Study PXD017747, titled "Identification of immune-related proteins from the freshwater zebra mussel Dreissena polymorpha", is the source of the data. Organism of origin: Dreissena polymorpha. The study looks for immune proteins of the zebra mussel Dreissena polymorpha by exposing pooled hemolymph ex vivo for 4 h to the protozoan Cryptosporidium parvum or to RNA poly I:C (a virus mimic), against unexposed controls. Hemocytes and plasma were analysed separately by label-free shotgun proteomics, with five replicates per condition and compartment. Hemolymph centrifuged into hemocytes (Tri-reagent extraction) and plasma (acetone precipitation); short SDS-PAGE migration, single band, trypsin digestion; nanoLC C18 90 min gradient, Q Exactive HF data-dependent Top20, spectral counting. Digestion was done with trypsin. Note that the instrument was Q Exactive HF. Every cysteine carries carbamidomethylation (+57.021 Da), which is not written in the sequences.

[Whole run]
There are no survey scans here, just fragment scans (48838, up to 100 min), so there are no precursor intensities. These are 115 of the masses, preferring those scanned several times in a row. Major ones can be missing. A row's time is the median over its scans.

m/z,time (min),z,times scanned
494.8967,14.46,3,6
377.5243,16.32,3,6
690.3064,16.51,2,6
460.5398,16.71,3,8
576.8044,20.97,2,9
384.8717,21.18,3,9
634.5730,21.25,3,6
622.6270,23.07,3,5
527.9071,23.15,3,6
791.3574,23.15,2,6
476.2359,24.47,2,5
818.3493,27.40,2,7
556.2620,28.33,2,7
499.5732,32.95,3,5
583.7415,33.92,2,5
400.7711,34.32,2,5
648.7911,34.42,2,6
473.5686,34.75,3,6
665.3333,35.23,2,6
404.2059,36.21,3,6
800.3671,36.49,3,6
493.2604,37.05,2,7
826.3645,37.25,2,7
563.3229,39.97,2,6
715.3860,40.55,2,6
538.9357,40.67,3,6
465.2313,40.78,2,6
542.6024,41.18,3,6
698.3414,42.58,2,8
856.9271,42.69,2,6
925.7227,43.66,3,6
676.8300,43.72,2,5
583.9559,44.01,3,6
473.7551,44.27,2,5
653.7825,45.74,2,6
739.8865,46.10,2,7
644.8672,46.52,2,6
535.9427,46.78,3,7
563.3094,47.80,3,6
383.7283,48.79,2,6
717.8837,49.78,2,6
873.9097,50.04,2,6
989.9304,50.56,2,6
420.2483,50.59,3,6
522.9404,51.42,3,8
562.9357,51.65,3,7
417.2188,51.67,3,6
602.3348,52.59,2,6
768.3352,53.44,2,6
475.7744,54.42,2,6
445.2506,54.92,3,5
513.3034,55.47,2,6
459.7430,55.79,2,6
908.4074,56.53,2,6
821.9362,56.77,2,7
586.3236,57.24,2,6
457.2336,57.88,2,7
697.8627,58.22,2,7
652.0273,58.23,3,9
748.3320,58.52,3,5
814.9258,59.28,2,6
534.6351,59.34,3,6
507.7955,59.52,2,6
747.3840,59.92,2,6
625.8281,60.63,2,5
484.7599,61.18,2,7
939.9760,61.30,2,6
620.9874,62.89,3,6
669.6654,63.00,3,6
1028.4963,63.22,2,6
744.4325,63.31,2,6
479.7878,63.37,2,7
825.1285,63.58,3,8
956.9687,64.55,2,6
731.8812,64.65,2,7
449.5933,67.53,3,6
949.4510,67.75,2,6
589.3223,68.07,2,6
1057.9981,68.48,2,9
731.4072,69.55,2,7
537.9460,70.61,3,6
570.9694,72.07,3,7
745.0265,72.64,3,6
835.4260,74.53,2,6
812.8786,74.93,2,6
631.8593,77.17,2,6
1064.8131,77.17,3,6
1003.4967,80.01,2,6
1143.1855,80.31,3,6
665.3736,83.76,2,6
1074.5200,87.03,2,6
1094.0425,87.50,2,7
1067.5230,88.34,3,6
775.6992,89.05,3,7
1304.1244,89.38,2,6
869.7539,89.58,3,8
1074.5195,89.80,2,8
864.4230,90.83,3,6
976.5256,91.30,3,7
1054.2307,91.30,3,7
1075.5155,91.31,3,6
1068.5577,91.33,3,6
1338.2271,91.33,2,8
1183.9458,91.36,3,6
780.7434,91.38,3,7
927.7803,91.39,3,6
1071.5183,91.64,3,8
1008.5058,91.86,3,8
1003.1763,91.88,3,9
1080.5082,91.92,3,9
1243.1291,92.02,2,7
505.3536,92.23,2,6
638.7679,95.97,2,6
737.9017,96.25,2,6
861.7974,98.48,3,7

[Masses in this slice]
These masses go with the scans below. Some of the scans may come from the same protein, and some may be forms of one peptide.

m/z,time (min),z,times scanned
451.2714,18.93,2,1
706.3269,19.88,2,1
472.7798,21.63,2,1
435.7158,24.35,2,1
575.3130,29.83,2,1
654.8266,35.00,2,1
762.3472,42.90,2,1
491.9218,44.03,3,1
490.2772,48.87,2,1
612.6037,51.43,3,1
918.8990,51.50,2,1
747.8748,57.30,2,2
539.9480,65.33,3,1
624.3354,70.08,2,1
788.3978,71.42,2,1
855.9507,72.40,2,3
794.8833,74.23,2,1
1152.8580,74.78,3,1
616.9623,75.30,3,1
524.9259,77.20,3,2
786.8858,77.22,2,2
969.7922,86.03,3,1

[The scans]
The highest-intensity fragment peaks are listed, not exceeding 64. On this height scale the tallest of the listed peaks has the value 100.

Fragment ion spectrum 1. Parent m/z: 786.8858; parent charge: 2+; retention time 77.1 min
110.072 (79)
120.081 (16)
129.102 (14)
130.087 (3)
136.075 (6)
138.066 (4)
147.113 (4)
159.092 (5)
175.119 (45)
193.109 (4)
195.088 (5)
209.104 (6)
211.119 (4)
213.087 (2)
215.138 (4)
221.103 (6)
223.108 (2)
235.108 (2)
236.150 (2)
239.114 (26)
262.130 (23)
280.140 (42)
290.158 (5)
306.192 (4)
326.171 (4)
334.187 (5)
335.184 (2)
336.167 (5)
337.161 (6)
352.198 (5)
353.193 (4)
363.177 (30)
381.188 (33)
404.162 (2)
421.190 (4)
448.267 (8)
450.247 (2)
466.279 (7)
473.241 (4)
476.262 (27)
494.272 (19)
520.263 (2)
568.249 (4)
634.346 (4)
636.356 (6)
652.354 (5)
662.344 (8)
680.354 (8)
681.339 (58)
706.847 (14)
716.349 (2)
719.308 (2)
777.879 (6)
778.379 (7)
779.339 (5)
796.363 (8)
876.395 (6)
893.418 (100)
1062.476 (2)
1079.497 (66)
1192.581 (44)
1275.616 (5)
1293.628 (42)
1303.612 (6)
Candidate: AAHTLWPDLFMDR, high, 99%
Protein: Cystatin (DPMN_056876, A0A9D4CTD3)
Explained peaks:
ion	m/z
H immonium	110.072
F immonium	120.081
W immonium	159.092
y1	175.119
int(AH)	209.104
int(HT-28)	211.119
int(PD)	213.087
int(TL)	215.138
int(HT-18)	221.103
int(HT)	239.114
b3-18	262.130
b3	280.140
int(PDL)	326.171
int(HTL-18)	334.187
int(HTL)	352.198
a4	353.193
b4-18	363.177
b4	381.188
y3-17	404.162
y3	421.190
a5	466.279
int(PDLF)	473.241
b5-18	476.262
b5	494.272
y4	568.249
a6	652.354
b6-18	662.344
b6	680.354
y5	681.339
y11-18^2	706.847
int(PDLFMD)	719.308
prec-18^2	777.879
prec-18^2 M+1	778.379
y6-17	779.339
y6	796.363
y7-17	876.395
y7	893.418
y8-17	1062.476
y8	1079.497
y9	1192.581
y10-18	1275.616
y10	1293.628

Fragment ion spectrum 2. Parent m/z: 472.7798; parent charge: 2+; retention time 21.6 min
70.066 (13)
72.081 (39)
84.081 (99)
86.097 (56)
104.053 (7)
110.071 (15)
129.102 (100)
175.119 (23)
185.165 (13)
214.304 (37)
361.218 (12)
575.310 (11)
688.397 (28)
Candidate: KQIVDVSR, fairly high, 90%
Protein: von Willebrand factor A domain-containing protein 5A-like (DPMN_108447, A0A9D4K8V2)
Explained peaks:
ion	m/z
V immonium	72.081
K-17 immonium	84.081
L/I immonium	86.097
y1	175.119
y3	361.218
y5	575.310
y6	688.397

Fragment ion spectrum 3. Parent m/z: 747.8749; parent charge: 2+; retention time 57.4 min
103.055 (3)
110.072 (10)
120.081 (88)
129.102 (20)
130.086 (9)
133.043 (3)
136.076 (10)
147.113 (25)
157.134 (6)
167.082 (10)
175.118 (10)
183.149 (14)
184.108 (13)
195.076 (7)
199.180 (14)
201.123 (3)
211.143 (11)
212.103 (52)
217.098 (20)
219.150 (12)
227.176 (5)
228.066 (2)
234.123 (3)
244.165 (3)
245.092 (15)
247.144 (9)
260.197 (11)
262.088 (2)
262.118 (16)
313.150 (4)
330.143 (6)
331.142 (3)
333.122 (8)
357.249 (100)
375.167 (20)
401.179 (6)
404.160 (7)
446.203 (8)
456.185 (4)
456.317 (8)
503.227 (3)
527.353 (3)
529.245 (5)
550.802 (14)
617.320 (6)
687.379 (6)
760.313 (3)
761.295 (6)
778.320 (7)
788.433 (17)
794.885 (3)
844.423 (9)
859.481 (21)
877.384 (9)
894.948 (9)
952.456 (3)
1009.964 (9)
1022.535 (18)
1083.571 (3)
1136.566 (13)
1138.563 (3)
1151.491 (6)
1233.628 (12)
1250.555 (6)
Candidate: FNPNYATCAVPLK, high, 99%
Protein: Uncharacterized protein (DPMN_128578, A0A9D4JXJ5)
Explained peaks:
ion	m/z
F immonium	120.081
y1-18	129.102
y1-17	130.086
C(cam) immonium	133.043
Y immonium	136.076
y1	147.113
int(PL-28)	183.149
int(NP-28)	184.108
int(PL)	211.143
int(NP)	212.103
a2	234.123
b2-17	245.092
y2	260.197
b2	262.118
int(CAV)	331.142
int(ATC)	333.122
y3	357.249
int(PNY)	375.167
int(ATCA)	404.160
int(PNYA)	446.203
b4-17	456.185
y4	456.317
y5	527.353
y11^2	617.320
y6	687.379
y7	788.433
y8	859.481
y9	1022.535
y10	1136.566
y11	1233.628

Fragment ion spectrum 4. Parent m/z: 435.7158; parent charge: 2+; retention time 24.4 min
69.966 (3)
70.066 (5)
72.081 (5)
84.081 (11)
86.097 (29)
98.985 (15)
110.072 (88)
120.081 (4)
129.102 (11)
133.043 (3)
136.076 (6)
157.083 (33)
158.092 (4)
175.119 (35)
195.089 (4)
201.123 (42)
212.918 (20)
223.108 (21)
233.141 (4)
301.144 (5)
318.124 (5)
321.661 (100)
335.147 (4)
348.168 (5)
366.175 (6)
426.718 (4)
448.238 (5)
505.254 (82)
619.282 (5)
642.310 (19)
Candidate: DIHGLCR, high, 99%
Protein: Uncharacterized protein (DPMN_071989, A0A9D4BW61)
Explained peaks:
ion	m/z
L/I immonium	86.097
H immonium	110.072
C(cam) immonium	133.043
y1-17	158.092
y1	175.119
int(HG)	195.089
a2	201.123
y2-17	318.124
y5^2	321.661
y2	335.147
b3-18	348.168
b3	366.175
prec-18^2	426.718
y3	448.238
y4	505.254
y5	642.310

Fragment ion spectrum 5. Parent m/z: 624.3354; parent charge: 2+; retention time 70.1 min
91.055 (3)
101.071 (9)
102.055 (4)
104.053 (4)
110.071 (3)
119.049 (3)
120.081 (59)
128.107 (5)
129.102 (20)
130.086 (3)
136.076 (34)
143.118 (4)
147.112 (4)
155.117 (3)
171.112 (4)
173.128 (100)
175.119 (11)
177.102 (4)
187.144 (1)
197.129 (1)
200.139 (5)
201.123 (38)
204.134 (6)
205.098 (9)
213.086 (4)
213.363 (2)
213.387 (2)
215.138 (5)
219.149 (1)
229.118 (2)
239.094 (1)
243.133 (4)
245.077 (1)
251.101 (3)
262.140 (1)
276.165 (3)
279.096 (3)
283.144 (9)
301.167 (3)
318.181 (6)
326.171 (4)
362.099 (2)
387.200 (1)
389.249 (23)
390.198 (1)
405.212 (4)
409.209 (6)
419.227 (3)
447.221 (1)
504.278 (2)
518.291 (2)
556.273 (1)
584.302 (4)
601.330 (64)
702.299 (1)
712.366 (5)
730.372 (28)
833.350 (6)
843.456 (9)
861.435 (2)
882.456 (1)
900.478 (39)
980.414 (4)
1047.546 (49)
Candidate: TVFGIEPDLTR, high, 99%
Protein: Peptidase M20 dimerisation domain-containing protein (DPMN_000796, A0A9D4RS62)
Explained peaks:
ion	m/z
E immonium	102.055
F immonium	120.081
int(GI-28)	143.118
int(GI)	171.112
a2	173.128
y1	175.119
int(FG-28)	177.102
int(LT-28)	187.144
int(LT-18)	197.129
b2	201.123
int(FG)	205.098
int(PD)	213.086
int(LT)	215.138
int(DL)	229.118
int(IE)	243.133
y2	276.165
y5^2	301.167
int(FGI)	318.181
int(PDL)	326.171
b4-18	387.200
y3	389.249
b4	405.212
int(FGIE)	447.221
y4	504.278
y5-17	584.302
y5	601.330
y6-18	712.366
y6	730.372
y7	843.456
y8	900.478
y9	1047.546

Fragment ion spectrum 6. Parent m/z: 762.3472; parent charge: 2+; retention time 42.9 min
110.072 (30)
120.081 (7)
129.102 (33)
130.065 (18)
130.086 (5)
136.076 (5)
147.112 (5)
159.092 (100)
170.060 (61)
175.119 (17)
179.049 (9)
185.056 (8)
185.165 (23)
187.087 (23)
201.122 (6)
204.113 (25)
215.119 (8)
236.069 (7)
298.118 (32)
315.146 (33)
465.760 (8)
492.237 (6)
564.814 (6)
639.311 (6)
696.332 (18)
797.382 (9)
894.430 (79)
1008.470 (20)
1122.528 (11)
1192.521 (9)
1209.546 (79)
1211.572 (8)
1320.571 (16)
Candidate: WQSNNPTGFRTES, high, 99%
Protein: UDP-glucose 4-epimerase (DPMN_082132, A0A9D3Y9F4)
Explained peaks:
ion	m/z
F immonium	120.081
W immonium	159.092
b2-17	298.118
b2	315.146
y4	492.237
y5	639.311
y6	696.332
y7	797.382
y8	894.430
y9	1008.470
y10	1122.528
y11-17	1192.521
y11	1209.546
y12-17	1320.571

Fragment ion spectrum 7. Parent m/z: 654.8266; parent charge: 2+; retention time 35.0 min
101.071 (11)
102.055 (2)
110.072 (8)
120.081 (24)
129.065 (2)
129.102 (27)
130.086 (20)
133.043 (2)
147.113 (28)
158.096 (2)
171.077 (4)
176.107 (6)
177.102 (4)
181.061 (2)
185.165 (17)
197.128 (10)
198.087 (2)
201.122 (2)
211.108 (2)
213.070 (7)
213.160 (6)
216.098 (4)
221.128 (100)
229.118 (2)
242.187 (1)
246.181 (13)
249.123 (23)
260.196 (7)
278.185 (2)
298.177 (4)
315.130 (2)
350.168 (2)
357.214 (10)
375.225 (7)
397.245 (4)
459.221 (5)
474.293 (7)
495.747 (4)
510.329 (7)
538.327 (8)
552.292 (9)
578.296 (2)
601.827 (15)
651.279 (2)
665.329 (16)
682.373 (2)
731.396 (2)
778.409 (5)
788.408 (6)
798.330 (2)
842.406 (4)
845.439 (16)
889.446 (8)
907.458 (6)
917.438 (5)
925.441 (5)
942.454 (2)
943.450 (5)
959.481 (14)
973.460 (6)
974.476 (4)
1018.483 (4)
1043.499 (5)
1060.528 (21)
Candidate: TFTNGGQEVEVK, high, 99%
Protein: Uncharacterized protein (DPMN_144867, A0A9D4F405)
Explained peaks:
ion	m/z
Q immonium	101.071
E immonium	102.055
F immonium	120.081
y1-18	129.102
y1-17	130.086
y1	147.113
int(TN-18)	198.087
int(EV-28)	201.122
int(EV-18)	211.108
int(TN)	216.098
a2	221.128
int(EV)	229.118
y2	246.181
b2	249.123
int(GQE)	315.130
b3	350.168
y3-18	357.214
y3	375.225
y4	474.293
y6	731.396
y7	788.408
y8	845.439
y9-17	942.454
y9	959.481
y10-17	1043.499
y10	1060.528

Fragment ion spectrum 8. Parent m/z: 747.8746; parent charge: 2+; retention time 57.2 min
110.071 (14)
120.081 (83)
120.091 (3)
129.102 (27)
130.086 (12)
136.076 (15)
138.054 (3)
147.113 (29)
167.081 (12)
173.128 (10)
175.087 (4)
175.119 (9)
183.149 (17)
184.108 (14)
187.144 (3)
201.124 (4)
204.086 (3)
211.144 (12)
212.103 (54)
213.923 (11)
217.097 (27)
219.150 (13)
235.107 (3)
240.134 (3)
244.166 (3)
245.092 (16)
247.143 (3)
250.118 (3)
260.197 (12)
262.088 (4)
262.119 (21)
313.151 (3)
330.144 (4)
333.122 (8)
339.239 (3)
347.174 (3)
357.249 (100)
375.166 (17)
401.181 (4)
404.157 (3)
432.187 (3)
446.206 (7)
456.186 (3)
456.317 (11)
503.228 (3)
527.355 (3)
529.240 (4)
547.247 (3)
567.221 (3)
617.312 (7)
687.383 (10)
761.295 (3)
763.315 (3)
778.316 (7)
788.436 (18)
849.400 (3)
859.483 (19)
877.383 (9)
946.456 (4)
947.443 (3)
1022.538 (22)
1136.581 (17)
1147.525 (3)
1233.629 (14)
The same precursor as scan 3 and at about the same time. The peaks in common include that scan's y5, y6, y7, y8, y9, y10, y11 and y11^2.
Candidate: FNPNYATCAVPLK, high, 99%
Protein: Uncharacterized protein (DPMN_128578, A0A9D4JXJ5)
Explained peaks:
ion	m/z
F immonium	120.081
y1-18	129.102
y1-17	130.086
Y immonium	136.076
y1	147.113
int(PL-28)	183.149
int(NP-28)	184.108
int(PL)	211.144
int(NP)	212.103
int(YA)	235.107
b2-17	245.092
y2	260.197
b2	262.119
int(ATC)	333.122
y3-18	339.239
y3	357.249
int(PNY)	375.166
int(ATCA)	404.157
int(PNYA)	446.206
b4-17	456.186
y4	456.317
y5	527.355
int(PNYAT)	547.247
y11^2	617.312
y6	687.383
y7	788.436
y8	859.483
y9	1022.538
y10	1136.581
y11	1233.629

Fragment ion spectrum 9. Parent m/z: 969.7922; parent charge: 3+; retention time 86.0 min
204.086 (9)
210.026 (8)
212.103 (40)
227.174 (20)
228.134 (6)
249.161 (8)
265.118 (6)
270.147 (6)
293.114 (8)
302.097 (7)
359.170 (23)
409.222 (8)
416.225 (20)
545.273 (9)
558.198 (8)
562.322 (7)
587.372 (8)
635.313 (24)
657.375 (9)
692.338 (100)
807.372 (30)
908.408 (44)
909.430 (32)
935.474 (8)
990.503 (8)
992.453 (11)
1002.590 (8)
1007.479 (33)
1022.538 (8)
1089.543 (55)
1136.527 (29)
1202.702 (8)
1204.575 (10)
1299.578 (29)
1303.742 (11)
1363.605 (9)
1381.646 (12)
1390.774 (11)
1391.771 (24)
Candidate: LLLTYAGEEFEDVQYEVTDGPEFSR, fairly high, 90%
Protein: glutathione transferase (DPMN_094164, A0A9D4L595)
Explained peaks:
ion	m/z
b2	227.174
int(VQ)	228.134
int(TY)	265.118
int(YE)	293.114
y3	409.222
y5	635.313
y6	692.338
y7	807.372
y8	908.408
b9	990.503
y9	1007.479
y10	1136.527
y11	1299.578
b12	1381.646

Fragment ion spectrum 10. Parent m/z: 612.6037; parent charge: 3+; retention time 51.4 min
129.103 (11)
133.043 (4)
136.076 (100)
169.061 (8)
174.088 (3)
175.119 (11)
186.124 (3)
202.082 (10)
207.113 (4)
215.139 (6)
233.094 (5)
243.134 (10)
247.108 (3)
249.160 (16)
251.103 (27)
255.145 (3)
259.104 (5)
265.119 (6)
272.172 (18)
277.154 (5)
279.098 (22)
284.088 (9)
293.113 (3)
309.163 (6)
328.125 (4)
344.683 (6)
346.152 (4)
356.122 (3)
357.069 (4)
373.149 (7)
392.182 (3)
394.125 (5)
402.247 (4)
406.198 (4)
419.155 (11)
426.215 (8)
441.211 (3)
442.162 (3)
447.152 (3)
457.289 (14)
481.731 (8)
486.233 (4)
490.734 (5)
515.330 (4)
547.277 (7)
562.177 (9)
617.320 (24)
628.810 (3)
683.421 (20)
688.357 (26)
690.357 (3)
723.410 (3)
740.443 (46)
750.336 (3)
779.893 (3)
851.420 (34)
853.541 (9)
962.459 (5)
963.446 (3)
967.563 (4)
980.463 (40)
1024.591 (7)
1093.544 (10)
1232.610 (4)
Candidate: EGDYDYIEYACGKPR, high, 99%
Protein: Uncharacterized protein (DPMN_144867, A0A9D4F405)
Explained peaks:
ion	m/z
C(cam) immonium	133.043
Y immonium	136.076
b2-18	169.061
y1	175.119
int(GK)	186.124
int(IE-28)	215.139
int(IE)	243.134
int(YI-28)	249.160
int(DY-28)	251.103
y2-17	255.145
int(EY-28)	265.119
y2	272.172
int(YI)	277.154
int(DY)	279.098
b3-18	284.088
int(EY)	293.113
y5^2	309.163
y6^2	344.683
int(CGK)	346.152
int(DYI)	392.182
int(DYD)	394.125
int(YIE)	406.198
y7^2	426.215
int(YDY)	442.162
b4-18	447.152
y4	457.289
y8-18^2	481.731
y8^2	490.734
y9^2	547.277
b5-18	562.177
y5	617.320
y10^2	628.810
y6	688.357
y7	851.420
y8-18	962.459
y8-17	963.446
y8	980.463
y9	1093.544
Likely co-fragmented peptide: NSGNIGPALNLR [z=2] - b2 202.082, b3 259.104, b4 373.149, y3 402.247, b5 486.233, y4 515.330, y6 683.421, y7 740.443, y9 967.563, y10 1024.591

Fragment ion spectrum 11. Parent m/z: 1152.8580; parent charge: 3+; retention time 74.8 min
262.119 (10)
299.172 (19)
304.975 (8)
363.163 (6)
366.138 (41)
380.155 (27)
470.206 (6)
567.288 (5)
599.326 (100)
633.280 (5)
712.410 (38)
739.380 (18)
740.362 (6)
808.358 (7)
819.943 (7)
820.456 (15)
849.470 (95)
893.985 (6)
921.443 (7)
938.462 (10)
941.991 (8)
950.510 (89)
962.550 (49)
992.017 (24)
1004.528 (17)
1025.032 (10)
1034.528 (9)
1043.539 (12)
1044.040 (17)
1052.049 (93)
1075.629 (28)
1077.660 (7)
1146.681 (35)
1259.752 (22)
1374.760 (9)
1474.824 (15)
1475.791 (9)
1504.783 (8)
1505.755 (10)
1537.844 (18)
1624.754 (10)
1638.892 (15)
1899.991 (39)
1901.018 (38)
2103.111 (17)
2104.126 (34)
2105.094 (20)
Candidate: not identified

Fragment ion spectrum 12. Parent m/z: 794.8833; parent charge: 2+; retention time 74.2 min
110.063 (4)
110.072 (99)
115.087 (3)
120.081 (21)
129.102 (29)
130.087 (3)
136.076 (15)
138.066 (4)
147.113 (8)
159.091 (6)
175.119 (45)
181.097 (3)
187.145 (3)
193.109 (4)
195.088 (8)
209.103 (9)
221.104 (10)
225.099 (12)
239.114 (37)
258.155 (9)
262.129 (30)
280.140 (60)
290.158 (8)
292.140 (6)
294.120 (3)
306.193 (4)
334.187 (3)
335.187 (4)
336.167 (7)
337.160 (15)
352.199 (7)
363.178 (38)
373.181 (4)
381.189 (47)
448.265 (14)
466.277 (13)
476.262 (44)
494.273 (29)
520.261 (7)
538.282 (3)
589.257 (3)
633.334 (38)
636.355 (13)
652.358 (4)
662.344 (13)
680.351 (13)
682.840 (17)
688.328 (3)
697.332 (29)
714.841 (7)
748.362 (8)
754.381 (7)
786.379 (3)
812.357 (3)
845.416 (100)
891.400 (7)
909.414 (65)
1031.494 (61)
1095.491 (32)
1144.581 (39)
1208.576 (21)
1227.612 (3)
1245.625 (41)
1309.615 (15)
Relative to scan 1, this peptide measures about 15.99 Da heavier. Recurring here: that scan's b3, b4, b5, b6 and y1. Moved by the same mass: that scan's y5 to 697.332, y6 to 812.357, y7 to 909.414, y8 to 1095.491, y9 to 1208.576.
Candidate: AAHTLWPDLFM(+15.99)DR, high, 99%
Protein: Cystatin (DPMN_056876, A0A9D4CTD3)
Explained peaks:
ion	m/z
H immonium	110.072
a2	115.087
F immonium	120.081
W immonium	159.091
y1	175.119
int(AH)	209.103
int(HT-18)	221.104
int(HT)	239.114
b3-18	262.129
b3	280.140
int(HTL-18)	334.187
int(HTL)	352.199
b4-18	363.178
y3-64	373.181
b4	381.189
a5	466.277
b5-18	476.262
b5	494.273
y5-64	633.334
a6	652.358
b6-18	662.344
b6	680.351
y5	697.332
y11-18^2	714.841
y6-64	748.362
y6	812.357
y7-64	845.416
y7-18	891.400
y7	909.414
y8-64	1031.494
y8	1095.491
y9-64	1144.581
y9	1208.576
y10-64	1245.625
y10	1309.615

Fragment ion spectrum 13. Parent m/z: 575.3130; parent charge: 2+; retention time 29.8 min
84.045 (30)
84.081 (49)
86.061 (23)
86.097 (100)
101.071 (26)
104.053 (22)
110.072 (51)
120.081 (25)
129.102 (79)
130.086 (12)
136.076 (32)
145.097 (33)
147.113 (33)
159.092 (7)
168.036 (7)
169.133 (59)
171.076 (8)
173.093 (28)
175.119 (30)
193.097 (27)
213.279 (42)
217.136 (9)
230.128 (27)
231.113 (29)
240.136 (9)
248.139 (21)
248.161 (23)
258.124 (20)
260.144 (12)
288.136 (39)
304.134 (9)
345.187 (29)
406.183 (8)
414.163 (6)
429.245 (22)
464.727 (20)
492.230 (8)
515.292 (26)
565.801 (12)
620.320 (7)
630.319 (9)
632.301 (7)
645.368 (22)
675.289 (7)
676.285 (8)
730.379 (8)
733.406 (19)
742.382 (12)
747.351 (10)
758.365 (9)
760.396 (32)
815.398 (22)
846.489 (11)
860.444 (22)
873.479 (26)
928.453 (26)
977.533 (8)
Candidate: TAMLLKEDTK, high, 99%
Protein: von Willebrand factor A domain-containing protein 5A-like (DPMN_108447, A0A9D4K8V2)
Explained peaks:
ion	m/z
E-18 immonium	84.045
K-17 immonium	84.081
L/I immonium	86.097
M immonium	104.053
y1-18	129.102
y1-17	130.086
a2	145.097
y1	147.113
b2	173.093
y2	248.161
b3	304.134
y4	492.230
y5	620.320
y6	733.406
y7	846.489
y8	977.533

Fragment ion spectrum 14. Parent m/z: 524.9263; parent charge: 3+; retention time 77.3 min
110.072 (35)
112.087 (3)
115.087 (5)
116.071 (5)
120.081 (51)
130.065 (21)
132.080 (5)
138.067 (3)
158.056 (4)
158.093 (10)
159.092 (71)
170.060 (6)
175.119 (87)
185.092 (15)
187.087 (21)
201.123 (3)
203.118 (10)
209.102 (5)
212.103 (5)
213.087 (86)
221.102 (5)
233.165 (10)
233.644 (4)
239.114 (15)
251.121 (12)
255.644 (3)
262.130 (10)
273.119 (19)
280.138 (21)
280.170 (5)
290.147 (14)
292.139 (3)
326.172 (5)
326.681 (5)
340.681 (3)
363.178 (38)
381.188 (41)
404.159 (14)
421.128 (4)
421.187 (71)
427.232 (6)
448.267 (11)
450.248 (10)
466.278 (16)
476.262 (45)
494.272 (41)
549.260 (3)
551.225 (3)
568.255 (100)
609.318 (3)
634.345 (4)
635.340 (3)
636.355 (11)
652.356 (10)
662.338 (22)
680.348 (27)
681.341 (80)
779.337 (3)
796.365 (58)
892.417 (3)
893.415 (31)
Same neutral mass as scan 1, in a different charge state and at about the same time. Recurring here: that scan's b5, b6, y1, y3, y4, y5, y6 and y7.
Candidate: AAHTLWPDLFMDR, high, 99%
Protein: Cystatin (DPMN_056876, A0A9D4CTD3)
Explained peaks:
ion	m/z
H immonium	110.072
R-17 immonium	112.087
a2	115.087
F immonium	120.081
y1-17	158.093
W immonium	159.092
y1	175.119
int(PD-28)	185.092
int(AH)	209.102
int(PD)	213.087
int(HT-18)	221.102
int(HT)	239.114
b3-18	262.130
y2-17	273.119
b3	280.138
y2	290.147
int(PDL)	326.172
b6^2	340.681
b4-18	363.178
b4	381.188
y3-17	404.159
y3	421.187
a5	466.278
b5-18	476.262
b5	494.272
y4-17	551.225
y4	568.255
a6	652.356
b6-18	662.338
b6	680.348
y5	681.341
y6-17	779.337
y6	796.365
b8	892.417
y7	893.415

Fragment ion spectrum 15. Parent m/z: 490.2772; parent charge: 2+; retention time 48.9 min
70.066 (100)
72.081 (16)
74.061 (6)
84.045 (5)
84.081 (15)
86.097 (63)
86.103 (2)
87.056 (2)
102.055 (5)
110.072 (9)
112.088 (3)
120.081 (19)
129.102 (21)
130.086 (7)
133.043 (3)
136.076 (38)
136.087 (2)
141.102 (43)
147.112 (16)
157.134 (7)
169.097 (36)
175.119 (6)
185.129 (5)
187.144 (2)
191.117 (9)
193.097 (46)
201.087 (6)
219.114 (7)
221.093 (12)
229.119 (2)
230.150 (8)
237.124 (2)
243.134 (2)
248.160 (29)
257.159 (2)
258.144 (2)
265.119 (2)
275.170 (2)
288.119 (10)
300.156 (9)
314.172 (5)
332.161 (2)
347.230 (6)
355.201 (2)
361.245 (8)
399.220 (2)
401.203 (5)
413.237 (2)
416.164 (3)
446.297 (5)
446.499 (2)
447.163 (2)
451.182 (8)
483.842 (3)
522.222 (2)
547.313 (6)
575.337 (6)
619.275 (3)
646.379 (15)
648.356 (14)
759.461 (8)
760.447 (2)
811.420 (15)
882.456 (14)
Candidate: GYLAEVVTK, high, 99%
Protein: von Willebrand factor A domain-containing protein 5A-like (DPMN_108447, A0A9D4K8V2)
Explained peaks:
ion	m/z
V immonium	72.081
T immonium	74.061
E-18 immonium	84.045
K-17 immonium	84.081
L/I immonium	86.097
E immonium	102.055
y1-18	129.102
y1-17	130.086
Y immonium	136.076
y1	147.112
a2	193.097
b2	221.093
y2-18	230.150
y2	248.160
int(AEV)	300.156
int(LAE)	314.172
y3	347.230
int(AEVV)	399.220
int(LAEV)	413.237
y4	446.297
y5	575.337
y6	646.379
y7	759.461

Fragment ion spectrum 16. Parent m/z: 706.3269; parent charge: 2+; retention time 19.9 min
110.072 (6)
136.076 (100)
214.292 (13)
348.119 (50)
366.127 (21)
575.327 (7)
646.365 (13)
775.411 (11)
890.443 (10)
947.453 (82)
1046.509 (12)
Candidate: SYDVPDNGLEFR, low, 60%
Protein: Uncharacterized protein (DPMN_125347, A0A9D4GUZ2), if the peptide is right
Explained peaks:
ion	m/z
Y immonium	136.076
b3-18	348.119
b3	366.127
y8	947.453
y9	1046.509

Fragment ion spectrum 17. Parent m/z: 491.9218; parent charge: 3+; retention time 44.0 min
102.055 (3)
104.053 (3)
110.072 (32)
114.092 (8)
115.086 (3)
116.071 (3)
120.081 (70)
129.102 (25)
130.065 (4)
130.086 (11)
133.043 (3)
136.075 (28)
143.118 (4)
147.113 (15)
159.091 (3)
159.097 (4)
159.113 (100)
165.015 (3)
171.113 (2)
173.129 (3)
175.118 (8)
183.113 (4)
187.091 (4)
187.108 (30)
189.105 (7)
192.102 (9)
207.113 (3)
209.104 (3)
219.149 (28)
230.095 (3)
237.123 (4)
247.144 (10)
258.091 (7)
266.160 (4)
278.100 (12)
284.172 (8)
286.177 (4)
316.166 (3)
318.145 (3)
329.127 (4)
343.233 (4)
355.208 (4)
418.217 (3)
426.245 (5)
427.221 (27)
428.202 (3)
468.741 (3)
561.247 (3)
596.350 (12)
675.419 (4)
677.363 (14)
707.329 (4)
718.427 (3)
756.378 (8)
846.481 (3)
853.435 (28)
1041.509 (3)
Candidate: SVVFSTPCAVAAHK, high, 99%
Protein: Xanthine dehydrogenase (DPMN_101836, A0A9D4LLS0)
Explained peaks:
ion	m/z
H immonium	110.072
F immonium	120.081
y1-18	129.102
y1-17	130.086
C(cam) immonium	133.043
int(AV-28)	143.118
y1	147.113
a2	159.113
int(AV)	171.113
b2	187.108
int(AH)	209.104
int(VF-28)	219.149
int(PC-28)	230.095
int(VF)	247.144
int(PC)	258.091
y2-18	266.160
y2	284.172
b3	286.177
int(PCA)	329.127
y3	355.208
y4	426.245
y8^2	427.221
y9-18^2	468.741
y6	596.350
y7	756.378
y8	853.435
y10	1041.509

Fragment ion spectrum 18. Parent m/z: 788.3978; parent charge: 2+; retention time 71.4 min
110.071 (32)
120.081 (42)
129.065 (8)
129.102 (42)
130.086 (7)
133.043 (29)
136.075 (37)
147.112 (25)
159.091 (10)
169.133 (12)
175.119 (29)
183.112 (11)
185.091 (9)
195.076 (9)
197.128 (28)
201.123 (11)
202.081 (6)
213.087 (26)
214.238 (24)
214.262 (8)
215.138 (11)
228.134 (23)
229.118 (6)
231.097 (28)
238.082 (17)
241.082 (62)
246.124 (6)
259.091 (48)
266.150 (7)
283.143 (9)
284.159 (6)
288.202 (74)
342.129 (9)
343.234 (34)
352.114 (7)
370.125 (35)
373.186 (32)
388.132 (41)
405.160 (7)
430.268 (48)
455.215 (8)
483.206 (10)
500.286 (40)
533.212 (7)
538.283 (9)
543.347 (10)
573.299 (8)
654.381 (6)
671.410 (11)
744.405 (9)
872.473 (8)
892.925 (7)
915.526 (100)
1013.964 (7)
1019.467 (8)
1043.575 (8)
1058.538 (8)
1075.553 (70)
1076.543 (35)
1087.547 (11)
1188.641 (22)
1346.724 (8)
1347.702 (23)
Candidate: KTLSEDDSISPDIR, low, 40%; LN(+0.98)LM(+15.99)SQQMIPDLR, very low, 20%
Explained peaks, taking the likeliest candidate:
ion	m/z
y1	175.119
y2	288.202
b3	343.234
b4	430.268
y4	500.286

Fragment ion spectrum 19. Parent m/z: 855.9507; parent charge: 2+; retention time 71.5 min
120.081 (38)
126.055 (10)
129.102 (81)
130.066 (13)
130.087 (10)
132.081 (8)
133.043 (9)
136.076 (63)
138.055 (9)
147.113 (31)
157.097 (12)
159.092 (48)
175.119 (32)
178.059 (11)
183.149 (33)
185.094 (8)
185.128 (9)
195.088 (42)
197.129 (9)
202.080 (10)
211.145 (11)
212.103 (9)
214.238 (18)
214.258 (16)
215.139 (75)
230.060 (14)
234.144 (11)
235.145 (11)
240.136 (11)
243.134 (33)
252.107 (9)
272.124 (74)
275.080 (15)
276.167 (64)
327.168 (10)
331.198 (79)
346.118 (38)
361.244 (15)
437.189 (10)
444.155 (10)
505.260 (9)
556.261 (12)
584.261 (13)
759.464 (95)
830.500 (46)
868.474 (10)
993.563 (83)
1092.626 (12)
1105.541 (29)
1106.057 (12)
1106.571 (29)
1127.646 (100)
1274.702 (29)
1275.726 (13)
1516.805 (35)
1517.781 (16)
Candidate: GVDMNTVYAPSTLTLK isolated at M+1, fairly high, 85%
Protein: von Willebrand factor A domain-containing protein 5A-like (DPMN_108447, A0A9D4K8V2)
Explained peaks:
ion	m/z
a2	129.102
y1-17	130.087
Y immonium	136.076
y1	147.113
b2	157.097
b3	272.124
y3	361.244
y7	759.464
y8	830.500
y9	993.563
y10	1092.626

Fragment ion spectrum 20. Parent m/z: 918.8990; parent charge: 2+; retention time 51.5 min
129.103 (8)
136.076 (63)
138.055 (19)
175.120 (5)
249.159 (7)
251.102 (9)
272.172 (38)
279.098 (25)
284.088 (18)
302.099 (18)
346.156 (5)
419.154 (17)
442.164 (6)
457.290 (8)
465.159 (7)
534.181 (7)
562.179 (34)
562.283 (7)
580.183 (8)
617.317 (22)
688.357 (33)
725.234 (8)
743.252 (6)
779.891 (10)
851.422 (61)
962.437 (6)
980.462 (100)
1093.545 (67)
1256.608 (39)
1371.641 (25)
Candidate: EGDYDYIEYACGKPR isolated at M+1, high, 99%
Protein: Uncharacterized protein (DPMN_144867, A0A9D4F405)
Explained peaks:
ion	m/z
Y immonium	136.076
y1	175.120
int(DY-28)	251.102
y2	272.172
int(DY)	279.098
b3-18	284.088
b3	302.099
int(CGK)	346.156
int(YDY)	442.164
y4	457.290
b4	465.159
b5-18	562.179
b5	580.183
y5	617.317
y6	688.357
b6-18	725.234
b6	743.252
y7	851.422
y8	980.462
y9	1093.545
y10	1256.608
y11	1371.641

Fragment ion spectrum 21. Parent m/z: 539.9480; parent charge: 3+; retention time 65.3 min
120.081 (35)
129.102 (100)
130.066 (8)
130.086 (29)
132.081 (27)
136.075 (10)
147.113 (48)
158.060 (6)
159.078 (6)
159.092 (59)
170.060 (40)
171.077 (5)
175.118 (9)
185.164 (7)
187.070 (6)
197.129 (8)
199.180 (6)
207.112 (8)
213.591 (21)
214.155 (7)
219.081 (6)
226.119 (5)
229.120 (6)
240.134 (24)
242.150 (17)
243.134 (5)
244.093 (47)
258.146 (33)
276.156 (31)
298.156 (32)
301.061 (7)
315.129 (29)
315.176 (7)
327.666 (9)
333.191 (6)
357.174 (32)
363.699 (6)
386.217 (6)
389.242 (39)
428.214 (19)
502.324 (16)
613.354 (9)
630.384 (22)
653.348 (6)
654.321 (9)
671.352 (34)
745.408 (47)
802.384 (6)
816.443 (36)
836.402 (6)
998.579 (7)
Candidate: WKAGLDMADQIIEK, high, 99%
Protein: Uncharacterized protein (DPMN_128578, A0A9D4JXJ5)
Explained peaks:
ion	m/z
y1-18	129.102
y2-17^2	130.066
y1-17	130.086
y1	147.113
int(AD-28)	159.078
W immonium	159.092
int(AD)	187.070
int(QI-28)	214.155
int(LD)	229.120
int(QI)	242.150
int(IE)	243.134
int(DQ)	244.093
y2-18	258.146
y2	276.156
b2-17	298.156
int(ADQ)	315.129
b2	315.176
b6-17^2	327.666
int(DQI)	357.174
b3	386.217
y3	389.242
b8-18^2	428.214
y4	502.324
y5-17	613.354
y5	630.384
b6-18	653.348
b6-17	654.321
b6	671.352
y6	745.408
b7	802.384
y7	816.443

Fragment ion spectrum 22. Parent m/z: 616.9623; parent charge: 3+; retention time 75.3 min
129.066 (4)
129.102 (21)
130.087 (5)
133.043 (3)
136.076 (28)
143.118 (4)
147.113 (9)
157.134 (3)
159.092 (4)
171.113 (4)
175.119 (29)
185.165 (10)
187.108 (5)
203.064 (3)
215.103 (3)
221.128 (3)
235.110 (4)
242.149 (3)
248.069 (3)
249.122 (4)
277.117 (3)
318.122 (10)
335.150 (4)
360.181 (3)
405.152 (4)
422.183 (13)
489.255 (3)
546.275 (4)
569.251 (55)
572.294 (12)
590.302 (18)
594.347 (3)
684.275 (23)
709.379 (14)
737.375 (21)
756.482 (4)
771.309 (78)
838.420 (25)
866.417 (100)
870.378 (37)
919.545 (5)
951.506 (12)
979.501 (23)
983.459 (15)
Candidate: GRGAFTFEIVSDFSCR, high, 99%
Protein: Uncharacterized protein (DPMN_144867, A0A9D4F405)
Explained peaks:
ion	m/z
int(GA)	129.066
C(cam) immonium	133.043
y1	175.119
int(VS)	187.108
int(FT-28)	221.128
int(FS)	235.110
int(SC)	248.069
int(FT)	249.122
int(FE)	277.117
y2-17	318.122
y2	335.150
b7-18^2	360.181
y3-17	405.152
y3	422.183
b5	489.255
y4	569.251
b6-18	572.294
b6	590.302
y5	684.275
a7	709.379
b7	737.375
y6	771.309
a8	838.420
b8	866.417
y7	870.378
a9	951.506
b9	979.501
y8	983.459

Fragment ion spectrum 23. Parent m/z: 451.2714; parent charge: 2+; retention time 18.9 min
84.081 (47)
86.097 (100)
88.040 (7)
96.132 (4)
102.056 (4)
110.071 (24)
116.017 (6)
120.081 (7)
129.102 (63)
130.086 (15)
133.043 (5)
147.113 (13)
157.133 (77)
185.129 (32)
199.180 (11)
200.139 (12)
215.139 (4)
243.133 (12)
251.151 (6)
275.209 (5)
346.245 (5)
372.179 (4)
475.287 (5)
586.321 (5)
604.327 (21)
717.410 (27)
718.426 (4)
Candidate: ALIEEAKK, high, 99%
Protein: V-type proton ATPase subunit E (DPMN_054015, A0A9D4HSQ5)
Explained peaks:
ion	m/z
K-17 immonium	84.081
L/I immonium	86.097
E immonium	102.056
y1-18	129.102
y1-17	130.086
y1	147.113
a2	157.133
b2	185.129
int(AK)	200.139
int(IE-28)	215.139
int(IE)	243.133
y2	275.209
y3	346.245
int(IEE)	372.179
y4	475.287
y5-18	586.321
y5	604.327
y6	717.410

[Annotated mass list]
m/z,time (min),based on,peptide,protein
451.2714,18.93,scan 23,ALIEEAKK,V-type proton ATPase subunit E (A0A9D4HSQ5)
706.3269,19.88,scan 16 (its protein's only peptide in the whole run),SYDVPDNGLEFR (uncertain),"Uncharacterized protein (A0A9D4GUZ2), if the peptide is right (rests on one peptide)"
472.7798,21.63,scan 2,KQIVDVSR,von Willebrand factor A domain-containing protein 5A-like (A0A9D4K8V2)
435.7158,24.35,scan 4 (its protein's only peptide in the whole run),DIHGLCR,Uncharacterized protein (A0A9D4BW61) (rests on one peptide)
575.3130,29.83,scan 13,TAMLLKEDTK,von Willebrand factor A domain-containing protein 5A-like (A0A9D4K8V2)
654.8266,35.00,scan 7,TFTNGGQEVEVK,Uncharacterized protein (A0A9D4F405)
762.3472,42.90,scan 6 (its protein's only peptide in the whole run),WQSNNPTGFRTES,UDP-glucose 4-epimerase (A0A9D3Y9F4) (rests on one peptide)
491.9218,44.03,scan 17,SVVFSTPCAVAAHK,Xanthine dehydrogenase (A0A9D4LLS0)
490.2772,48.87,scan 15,GYLAEVVTK,von Willebrand factor A domain-containing protein 5A-like (A0A9D4K8V2)
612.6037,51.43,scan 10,EGDYDYIEYACGKPR,Uncharacterized protein (A0A9D4F405)
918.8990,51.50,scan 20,EGDYDYIEYACGKPR isolated at M+1,Uncharacterized protein (A0A9D4F405)
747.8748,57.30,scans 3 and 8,FNPNYATCAVPLK,Uncharacterized protein (A0A9D4JXJ5)
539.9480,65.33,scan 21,WKAGLDMADQIIEK,Uncharacterized protein (A0A9D4JXJ5)
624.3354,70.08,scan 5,TVFGIEPDLTR,Peptidase M20 dimerisation domain-containing protein (A0A9D4RS62)
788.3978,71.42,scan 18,KTLSEDDSISPDIR (only a guess),-
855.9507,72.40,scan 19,GVDMNTVYAPSTLTLK isolated at M+1,von Willebrand factor A domain-containing protein 5A-like (A0A9D4K8V2)
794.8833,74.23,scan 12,AAHTLWPDLFM(+15.99)DR,Cystatin (A0A9D4CTD3)
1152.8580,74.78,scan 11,unknown,-
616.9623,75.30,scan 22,GRGAFTFEIVSDFSCR,Uncharacterized protein (A0A9D4F405)
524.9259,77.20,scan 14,AAHTLWPDLFMDR,Cystatin (A0A9D4CTD3)
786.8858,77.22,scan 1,AAHTLWPDLFMDR,Cystatin (A0A9D4CTD3)
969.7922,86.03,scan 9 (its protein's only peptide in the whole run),LLLTYAGEEFEDVQYEVTDGPEFSR,glutathione transferase (A0A9D4L595) (rests on one peptide)

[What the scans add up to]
- Scans 2, 13, 15 and 19: 4 peptides of von Willebrand factor A domain-containing protein 5A-like (DPMN_108447, A0A9D4K8V2). These scans cover residues 40-48, 108-117, 502-517 and 587-594 of its 675 residues.
- Scans 3, 8 and 21: 2 peptides of Uncharacterized protein (DPMN_128578, A0A9D4JXJ5). These scans cover residues 44-57 and 87-99 of its 157 residues.
- Scans 7, 10, 20 and 22: 3 peptides of Uncharacterized protein (DPMN_144867, A0A9D4F405). These scans cover residues 90-101, 125-140 and 153-167 of its 250 residues.